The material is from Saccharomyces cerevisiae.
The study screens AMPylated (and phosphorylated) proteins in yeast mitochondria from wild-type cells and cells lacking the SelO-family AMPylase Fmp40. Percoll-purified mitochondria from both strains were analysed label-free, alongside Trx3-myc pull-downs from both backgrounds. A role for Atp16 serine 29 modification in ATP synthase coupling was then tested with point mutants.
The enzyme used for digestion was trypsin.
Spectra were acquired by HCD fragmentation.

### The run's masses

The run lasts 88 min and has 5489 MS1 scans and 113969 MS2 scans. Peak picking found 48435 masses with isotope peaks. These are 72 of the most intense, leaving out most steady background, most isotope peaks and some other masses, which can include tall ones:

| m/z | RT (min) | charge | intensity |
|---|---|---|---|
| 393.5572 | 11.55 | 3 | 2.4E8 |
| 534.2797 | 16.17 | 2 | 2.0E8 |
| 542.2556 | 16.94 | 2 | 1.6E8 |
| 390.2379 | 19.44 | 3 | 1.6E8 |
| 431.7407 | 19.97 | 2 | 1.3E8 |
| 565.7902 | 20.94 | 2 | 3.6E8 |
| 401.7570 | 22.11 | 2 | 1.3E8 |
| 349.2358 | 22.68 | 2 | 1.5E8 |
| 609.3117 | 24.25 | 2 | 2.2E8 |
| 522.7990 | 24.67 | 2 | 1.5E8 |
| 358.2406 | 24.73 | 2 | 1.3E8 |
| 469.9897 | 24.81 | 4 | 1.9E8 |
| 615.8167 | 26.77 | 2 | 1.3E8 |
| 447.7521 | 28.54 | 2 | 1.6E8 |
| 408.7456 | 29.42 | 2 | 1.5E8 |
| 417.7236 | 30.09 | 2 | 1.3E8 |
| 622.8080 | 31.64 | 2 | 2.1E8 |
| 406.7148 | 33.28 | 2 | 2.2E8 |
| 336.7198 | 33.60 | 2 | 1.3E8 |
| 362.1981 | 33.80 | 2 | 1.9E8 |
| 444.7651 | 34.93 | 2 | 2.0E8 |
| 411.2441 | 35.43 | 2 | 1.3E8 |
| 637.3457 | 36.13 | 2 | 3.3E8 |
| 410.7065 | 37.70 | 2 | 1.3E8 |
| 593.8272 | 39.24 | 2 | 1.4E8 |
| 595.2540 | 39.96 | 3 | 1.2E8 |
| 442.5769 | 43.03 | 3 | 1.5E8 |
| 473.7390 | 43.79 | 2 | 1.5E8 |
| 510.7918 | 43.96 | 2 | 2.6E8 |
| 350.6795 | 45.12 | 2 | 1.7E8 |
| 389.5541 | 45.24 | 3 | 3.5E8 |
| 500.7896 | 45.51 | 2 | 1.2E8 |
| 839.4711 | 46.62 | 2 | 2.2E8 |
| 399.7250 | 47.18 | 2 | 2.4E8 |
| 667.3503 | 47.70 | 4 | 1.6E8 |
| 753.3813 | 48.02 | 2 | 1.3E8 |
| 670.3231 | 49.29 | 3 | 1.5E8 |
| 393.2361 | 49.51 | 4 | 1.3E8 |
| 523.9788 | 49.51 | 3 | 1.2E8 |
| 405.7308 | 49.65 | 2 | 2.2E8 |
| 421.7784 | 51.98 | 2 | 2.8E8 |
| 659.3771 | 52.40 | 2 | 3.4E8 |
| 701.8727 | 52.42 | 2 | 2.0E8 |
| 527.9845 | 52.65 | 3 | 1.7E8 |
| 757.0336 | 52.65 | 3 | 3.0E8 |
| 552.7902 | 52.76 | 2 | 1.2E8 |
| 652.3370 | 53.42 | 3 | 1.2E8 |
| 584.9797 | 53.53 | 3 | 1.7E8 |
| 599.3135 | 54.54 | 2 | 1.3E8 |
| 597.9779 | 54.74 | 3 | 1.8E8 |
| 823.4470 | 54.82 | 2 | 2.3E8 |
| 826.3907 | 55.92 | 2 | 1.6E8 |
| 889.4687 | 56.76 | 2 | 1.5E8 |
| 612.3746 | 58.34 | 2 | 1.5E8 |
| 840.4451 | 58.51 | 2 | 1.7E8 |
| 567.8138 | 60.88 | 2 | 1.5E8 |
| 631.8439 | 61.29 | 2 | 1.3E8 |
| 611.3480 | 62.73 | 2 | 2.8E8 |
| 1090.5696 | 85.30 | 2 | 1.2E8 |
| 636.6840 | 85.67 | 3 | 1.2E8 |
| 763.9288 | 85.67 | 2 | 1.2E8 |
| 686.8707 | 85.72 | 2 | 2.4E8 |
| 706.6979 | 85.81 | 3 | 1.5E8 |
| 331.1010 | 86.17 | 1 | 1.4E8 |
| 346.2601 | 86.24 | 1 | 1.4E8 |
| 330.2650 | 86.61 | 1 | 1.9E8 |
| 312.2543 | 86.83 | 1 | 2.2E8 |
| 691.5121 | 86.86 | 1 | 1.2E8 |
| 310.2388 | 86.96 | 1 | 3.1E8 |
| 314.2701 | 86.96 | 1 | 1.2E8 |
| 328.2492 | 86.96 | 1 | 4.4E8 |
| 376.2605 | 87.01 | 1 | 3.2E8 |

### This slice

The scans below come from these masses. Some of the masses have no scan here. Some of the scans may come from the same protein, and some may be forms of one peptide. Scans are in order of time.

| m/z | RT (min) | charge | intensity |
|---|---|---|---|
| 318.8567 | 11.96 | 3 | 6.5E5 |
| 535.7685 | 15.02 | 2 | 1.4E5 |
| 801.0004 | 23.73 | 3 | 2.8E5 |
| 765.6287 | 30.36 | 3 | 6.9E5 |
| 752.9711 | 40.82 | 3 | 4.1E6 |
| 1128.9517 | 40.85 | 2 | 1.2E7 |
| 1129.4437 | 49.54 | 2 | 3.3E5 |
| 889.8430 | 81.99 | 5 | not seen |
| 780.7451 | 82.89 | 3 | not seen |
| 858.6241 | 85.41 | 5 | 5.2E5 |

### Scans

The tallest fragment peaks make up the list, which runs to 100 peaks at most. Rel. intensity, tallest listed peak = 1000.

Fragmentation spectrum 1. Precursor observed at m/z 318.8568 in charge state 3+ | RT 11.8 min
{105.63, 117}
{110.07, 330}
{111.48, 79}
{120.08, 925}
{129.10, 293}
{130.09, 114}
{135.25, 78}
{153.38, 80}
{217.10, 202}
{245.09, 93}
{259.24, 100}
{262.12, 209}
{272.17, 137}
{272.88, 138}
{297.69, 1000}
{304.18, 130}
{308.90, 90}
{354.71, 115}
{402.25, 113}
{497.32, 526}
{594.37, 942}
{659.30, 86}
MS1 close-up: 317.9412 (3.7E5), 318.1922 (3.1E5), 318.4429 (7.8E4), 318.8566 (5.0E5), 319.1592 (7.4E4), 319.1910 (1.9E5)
Peptide call: VFNPPKPR
P(correct): 99%
Other possibilities: nothing close
Identified fragments:
120.08: imm F
262.12: internal FN
272.17: y2
297.69: y5 2+
354.71: y6 2+
497.32: y4
594.37: y5

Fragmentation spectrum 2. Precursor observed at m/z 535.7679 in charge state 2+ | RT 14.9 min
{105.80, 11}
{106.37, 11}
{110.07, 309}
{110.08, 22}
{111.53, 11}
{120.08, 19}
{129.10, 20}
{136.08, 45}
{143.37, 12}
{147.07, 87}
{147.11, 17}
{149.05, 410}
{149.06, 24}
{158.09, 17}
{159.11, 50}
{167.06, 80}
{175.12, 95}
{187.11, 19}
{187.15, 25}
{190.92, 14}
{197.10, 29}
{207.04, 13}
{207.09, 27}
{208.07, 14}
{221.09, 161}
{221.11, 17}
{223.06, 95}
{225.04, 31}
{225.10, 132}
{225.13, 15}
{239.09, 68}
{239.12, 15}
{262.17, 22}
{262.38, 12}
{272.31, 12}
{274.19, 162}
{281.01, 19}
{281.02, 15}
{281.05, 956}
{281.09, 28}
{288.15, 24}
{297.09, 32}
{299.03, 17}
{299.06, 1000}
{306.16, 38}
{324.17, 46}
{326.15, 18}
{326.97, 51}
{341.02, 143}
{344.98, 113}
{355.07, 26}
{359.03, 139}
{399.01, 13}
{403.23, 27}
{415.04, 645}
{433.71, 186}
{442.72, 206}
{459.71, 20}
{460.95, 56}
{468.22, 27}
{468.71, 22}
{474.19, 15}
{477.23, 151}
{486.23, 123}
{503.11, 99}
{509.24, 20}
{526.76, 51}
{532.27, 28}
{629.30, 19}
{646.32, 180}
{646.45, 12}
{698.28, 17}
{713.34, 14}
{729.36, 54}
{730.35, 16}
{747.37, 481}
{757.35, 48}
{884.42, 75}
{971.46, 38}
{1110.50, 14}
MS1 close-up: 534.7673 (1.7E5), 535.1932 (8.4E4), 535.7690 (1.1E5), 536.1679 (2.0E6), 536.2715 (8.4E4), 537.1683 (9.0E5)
Peptide call: VSHTNEEVR
P(correct): 99%
Other possibilities: nothing close
Identified fragments:
110.07: imm H
158.09: y1-NH3
159.11: a2
175.12: y1
187.11: b2
274.19: y2
306.16: b3-H2O
324.17: b3
326.15: internal SHT
403.23: y3
433.71: y7-H2O 2+
442.72: y7 2+
474.19: internal TNEE
477.23: y8-H2O 2+
486.23: y8 2+
526.76: precursor-H2O 2+
532.27: y4
629.30: y5-NH3
646.32: y5
729.36: y6-H2O
747.37: y6
884.42: y7
971.46: y8

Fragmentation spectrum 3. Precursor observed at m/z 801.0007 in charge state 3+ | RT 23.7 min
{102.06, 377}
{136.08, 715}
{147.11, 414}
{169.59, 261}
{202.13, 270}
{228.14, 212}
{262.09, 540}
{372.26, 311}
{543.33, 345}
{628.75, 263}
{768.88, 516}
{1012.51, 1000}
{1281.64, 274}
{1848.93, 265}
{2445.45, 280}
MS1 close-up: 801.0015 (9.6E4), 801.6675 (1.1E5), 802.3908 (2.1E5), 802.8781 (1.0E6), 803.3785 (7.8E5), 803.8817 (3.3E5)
Peptide call: NM[Oxidation]AEEFEYDDEPDEQGNPKK
P(correct): 90%
Other possibilities: nothing close
Identified fragments:
102.06: imm E
136.08: imm Y
147.11: y1
262.09: b2
372.26: y3
543.33: y5
1012.51: y9

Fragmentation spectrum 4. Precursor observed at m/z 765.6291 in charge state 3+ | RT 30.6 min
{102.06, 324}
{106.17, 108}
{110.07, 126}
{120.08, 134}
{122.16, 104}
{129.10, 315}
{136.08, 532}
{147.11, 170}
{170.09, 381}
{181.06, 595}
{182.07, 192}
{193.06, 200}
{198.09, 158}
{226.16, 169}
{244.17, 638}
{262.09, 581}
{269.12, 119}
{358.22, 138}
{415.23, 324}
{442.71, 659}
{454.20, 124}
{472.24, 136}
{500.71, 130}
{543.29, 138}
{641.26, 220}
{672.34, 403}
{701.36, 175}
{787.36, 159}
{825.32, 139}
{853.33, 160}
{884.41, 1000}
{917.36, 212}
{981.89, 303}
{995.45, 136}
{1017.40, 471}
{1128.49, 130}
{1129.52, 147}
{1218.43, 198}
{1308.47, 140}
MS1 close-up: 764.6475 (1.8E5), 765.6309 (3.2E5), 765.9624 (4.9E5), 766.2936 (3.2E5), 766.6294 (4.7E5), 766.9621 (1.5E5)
Peptide call: NM[Oxidation]AEEFEYDDEPDEQGNPK plus a sodium ion in place of a proton (+21.982 Da), site not determined
P(correct): 90%
Other possibilities: nothing close
Identified fragments:
102.06: imm E
120.08: imm F
129.10: y1-H2O
136.08: imm Y
147.11: y1
198.09: b2-CH4SO
226.16: y2-H2O
244.17: y2
262.09: b2
269.12: b3-CH4SO
358.22: y3
415.23: y4
442.71: y8 2+
543.29: y5
641.26: internal PDEQGN
672.34: y6
787.36: y7
884.41: y8
917.36: y15 2+
981.89: y16 2+
995.45: y9-H2O
1017.40: y17 2+
1128.49: y10
1218.43: b10-CH4SO

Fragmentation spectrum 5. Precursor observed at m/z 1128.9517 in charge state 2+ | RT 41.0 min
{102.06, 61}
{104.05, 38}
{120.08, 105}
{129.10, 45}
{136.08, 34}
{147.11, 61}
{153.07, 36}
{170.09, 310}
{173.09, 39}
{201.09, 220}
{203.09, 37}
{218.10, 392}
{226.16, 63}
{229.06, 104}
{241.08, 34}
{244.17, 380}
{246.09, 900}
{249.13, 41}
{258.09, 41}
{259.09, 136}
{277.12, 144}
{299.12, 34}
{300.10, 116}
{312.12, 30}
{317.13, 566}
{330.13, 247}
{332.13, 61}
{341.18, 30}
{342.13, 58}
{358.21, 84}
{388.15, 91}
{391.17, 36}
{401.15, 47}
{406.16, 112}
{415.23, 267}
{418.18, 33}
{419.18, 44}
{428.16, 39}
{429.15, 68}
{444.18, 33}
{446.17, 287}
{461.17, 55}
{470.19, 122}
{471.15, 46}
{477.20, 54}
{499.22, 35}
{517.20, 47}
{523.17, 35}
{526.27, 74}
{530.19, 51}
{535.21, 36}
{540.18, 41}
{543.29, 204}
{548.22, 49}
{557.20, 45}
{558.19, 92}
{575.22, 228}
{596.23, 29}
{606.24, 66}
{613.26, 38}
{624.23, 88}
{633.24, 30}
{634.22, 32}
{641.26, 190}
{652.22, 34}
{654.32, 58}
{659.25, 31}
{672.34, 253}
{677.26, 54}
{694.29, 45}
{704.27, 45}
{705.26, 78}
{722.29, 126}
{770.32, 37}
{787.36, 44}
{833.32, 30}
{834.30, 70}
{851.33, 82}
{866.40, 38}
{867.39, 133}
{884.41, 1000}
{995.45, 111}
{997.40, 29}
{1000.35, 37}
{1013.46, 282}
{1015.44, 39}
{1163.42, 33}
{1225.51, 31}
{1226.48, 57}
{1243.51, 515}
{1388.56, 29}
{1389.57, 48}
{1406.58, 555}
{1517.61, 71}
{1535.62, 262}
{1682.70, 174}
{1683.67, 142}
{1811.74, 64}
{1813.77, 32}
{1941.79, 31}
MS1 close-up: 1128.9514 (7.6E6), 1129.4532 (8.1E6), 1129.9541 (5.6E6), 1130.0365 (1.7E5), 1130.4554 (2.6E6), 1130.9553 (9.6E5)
Against scan 4, this peptide measures about 37.98 Da lighter. The peaks in common include that scan's y1, y2, y3, y4, y5, y6, y7 and y8.
Peptide call: NMAEEFEYDDEPDEQGNPK
P(correct): 99%
Other possibilities: nothing close
Identified fragments:
102.06: imm E
104.05: imm M
120.08: imm F
129.10: y1-H2O
136.08: imm Y
147.11: y1
173.09: internal AE-CO
201.09: internal AE
203.09: internal MA
218.10: a2
226.16: y2-H2O
229.06: b2-NH3
241.08: internal EE-H2O
244.17: y2
246.09: b2
249.13: internal EF-CO
259.09: internal EE
277.12: internal EF
299.12: b3-H2O
300.10: b3-NH3
312.12: internal AEE-H2O
317.13: b3
330.13: internal AEE
332.13: internal MAE
341.18: y3-NH3
358.21: y3
388.15: internal EEF-H2O
406.16: internal EEF
415.23: y4
418.18: a4
428.16: b4-H2O
429.15: b4-NH3
446.17: b4
461.17: internal MAEE
470.19: internal PDEQ
477.20: internal AEEF
523.17: internal EYDD
526.27: y5-NH3
535.21: internal EEFE
543.29: y5
557.20: b5-H2O
558.19: b5-NH3
575.22: b5
613.26: y11-H2O 2+
641.26: internal PDEQGN
654.32: y6-H2O
672.34: y6
694.29: a6
704.27: b6-H2O
705.26: b6-NH3
722.29: b6
787.36: y7
833.32: b7-H2O
834.30: b7-NH3
851.33: b7
866.40: y8-H2O
867.39: y8-NH3
884.41: y8
995.45: y9-H2O
997.40: y17-H2O 2+
1013.46: y9
1225.51: y11-H2O
1226.48: y11-NH3
1243.51: y11
1388.56: y12-H2O
1406.58: y12
1517.61: y13-H2O
1535.62: y13
1682.70: y14
1811.74: y15

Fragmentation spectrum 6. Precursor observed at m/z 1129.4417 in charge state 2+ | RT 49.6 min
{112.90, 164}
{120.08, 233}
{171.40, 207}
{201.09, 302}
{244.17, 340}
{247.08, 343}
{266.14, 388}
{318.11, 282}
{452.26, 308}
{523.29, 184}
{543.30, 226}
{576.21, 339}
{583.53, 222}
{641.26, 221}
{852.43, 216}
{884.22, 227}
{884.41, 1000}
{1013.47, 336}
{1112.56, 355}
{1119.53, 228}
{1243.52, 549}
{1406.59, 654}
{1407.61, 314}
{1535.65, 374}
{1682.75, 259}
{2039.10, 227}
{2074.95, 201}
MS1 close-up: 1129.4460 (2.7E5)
Compared with scan 5, this peptide measures about 0.98 Da heavier. Recurring here: that scan's y2, y5, y8, y9, y11, y12 and y13. Shifted by that mass: scan 5's b2 to 247.08, b3 to 318.11, b5 to 576.21.
Peptide call: N[Deamidated]MAEEFEYDDEPDEQGNPK
P(correct): 90%
Other possibilities: nothing close
Identified fragments:
120.08: imm F
201.09: internal AE
244.17: y2
247.08: b2
318.11: b3
543.30: y5
576.21: b5
641.26: internal PDEQGN
884.41: y8
1013.47: y9
1243.52: y11
1406.59: y12
1535.65: y13

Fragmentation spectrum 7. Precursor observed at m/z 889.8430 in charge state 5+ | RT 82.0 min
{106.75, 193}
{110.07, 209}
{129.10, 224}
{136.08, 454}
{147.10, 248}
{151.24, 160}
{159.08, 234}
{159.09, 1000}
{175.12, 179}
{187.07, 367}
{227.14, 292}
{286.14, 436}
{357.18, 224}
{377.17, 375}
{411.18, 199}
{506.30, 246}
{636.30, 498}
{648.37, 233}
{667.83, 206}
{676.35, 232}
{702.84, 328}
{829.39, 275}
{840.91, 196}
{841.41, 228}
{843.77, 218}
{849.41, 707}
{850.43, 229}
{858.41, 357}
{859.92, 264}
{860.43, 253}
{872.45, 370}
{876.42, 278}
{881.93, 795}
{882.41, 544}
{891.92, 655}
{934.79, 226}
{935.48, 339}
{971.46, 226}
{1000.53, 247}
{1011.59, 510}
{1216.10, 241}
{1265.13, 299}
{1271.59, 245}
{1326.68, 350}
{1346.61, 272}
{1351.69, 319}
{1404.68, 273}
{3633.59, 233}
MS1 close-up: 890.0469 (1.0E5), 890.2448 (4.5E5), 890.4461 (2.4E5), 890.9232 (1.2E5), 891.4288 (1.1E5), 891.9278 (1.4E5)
Peptide call: DAVALEDKEYPNWLWSVLDSDHVVEHAAEDPEGQALLKR
P(correct): 60%
Other possibilities: nothing close
Identified fragments:
110.07: imm H
136.08: imm Y
159.08: a2
159.09: imm W
175.12: y1
187.07: b2
286.14: b3
357.18: b4
506.30: y9 2+
872.45: y24 3+
971.46: b9
1011.59: y9
1326.68: y12

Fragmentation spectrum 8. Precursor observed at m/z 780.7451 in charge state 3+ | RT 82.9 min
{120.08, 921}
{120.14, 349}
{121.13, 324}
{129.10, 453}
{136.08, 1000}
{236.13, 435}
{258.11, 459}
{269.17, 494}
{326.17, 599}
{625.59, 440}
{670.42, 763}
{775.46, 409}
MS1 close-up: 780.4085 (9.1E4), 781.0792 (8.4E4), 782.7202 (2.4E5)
Peptide call: unknown

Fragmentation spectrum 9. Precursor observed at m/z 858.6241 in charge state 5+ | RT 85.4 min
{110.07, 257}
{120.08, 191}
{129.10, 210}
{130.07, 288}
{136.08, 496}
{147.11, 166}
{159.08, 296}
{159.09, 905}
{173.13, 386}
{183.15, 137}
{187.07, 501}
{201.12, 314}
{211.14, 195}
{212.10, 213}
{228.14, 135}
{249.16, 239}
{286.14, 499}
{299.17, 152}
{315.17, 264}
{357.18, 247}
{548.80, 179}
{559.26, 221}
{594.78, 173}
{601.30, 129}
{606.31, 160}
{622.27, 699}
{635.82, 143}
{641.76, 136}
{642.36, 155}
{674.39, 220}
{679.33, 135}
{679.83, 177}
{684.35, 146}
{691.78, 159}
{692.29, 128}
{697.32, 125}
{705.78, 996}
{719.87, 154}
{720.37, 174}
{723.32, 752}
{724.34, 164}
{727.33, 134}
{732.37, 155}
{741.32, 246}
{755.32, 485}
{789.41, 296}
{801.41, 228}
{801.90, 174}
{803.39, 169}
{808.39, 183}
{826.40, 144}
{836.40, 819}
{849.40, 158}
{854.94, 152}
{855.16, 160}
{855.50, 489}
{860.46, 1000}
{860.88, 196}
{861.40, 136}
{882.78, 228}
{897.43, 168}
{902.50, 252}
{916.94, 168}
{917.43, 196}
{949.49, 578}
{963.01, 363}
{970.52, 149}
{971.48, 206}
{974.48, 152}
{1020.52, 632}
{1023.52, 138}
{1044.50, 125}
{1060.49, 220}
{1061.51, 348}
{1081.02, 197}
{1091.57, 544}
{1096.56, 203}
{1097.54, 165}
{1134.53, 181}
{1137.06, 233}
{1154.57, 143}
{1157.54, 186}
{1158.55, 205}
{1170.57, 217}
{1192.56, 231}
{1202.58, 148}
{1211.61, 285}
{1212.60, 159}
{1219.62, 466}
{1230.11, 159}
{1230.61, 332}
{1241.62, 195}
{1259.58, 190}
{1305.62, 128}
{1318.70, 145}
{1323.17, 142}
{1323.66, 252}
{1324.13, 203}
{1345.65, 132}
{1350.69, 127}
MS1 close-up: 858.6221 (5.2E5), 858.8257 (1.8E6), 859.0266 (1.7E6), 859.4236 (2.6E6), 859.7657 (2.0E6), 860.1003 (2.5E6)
Peptide call: DAVALEDKEYPNWLWSVLDSDHVVEHAAEDPEGQALLK
P(correct): 90%
Other possibilities: nothing close
Identified fragments:
110.07: imm H
129.10: y1-H2O
136.08: imm Y
147.11: y1
159.08: a2
159.09: imm W
187.07: b2
286.14: b3
357.18: b4
559.26: b10-NH3 2+
855.50: y8
970.52: y9
971.48: b9
1134.53: b10
1137.06: y21 2+
1230.11: y23 2+
1230.61: y23 2+ isotope
1345.65: b12

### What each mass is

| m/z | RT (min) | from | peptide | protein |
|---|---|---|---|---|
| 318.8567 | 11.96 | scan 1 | VFNPPKPR | CYT1 |
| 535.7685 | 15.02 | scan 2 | VSHTNEEVR | CYT1 |
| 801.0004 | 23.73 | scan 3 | NM[Oxidation]AEEFEYDDEPDEQGNPKK | CYT1 |
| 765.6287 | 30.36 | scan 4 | NM[Oxidation]AEEFEYDDEPDEQGNPK with a sodium ion in place of a proton (+21.982 Da) (unlocalised) | CYT1 |
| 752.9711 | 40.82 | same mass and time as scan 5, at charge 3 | NMAEEFEYDDEPDEQGNPK | CYT1 |
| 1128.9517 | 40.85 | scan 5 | NMAEEFEYDDEPDEQGNPK | CYT1 |
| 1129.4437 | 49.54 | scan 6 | N[Deamidated]MAEEFEYDDEPDEQGNPK | CYT1 |
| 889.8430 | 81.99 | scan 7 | DAVALEDKEYPNWLWSVLDSDHVVEHAAEDPEGQALLKR (uncertain) | MRPL37, if the peptide is right |
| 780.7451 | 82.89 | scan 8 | unknown | - |
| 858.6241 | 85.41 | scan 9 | DAVALEDKEYPNWLWSVLDSDHVVEHAAEDPEGQALLK | MRPL37 |

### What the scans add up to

- Scans 1, 2, 3, 4, 5 and 6: 4 peptides of Cytochrome c1, heme protein, mitochondrial (CYT1, P07143). These scans cover residues 118-146 and 301-308 of its 309 residues.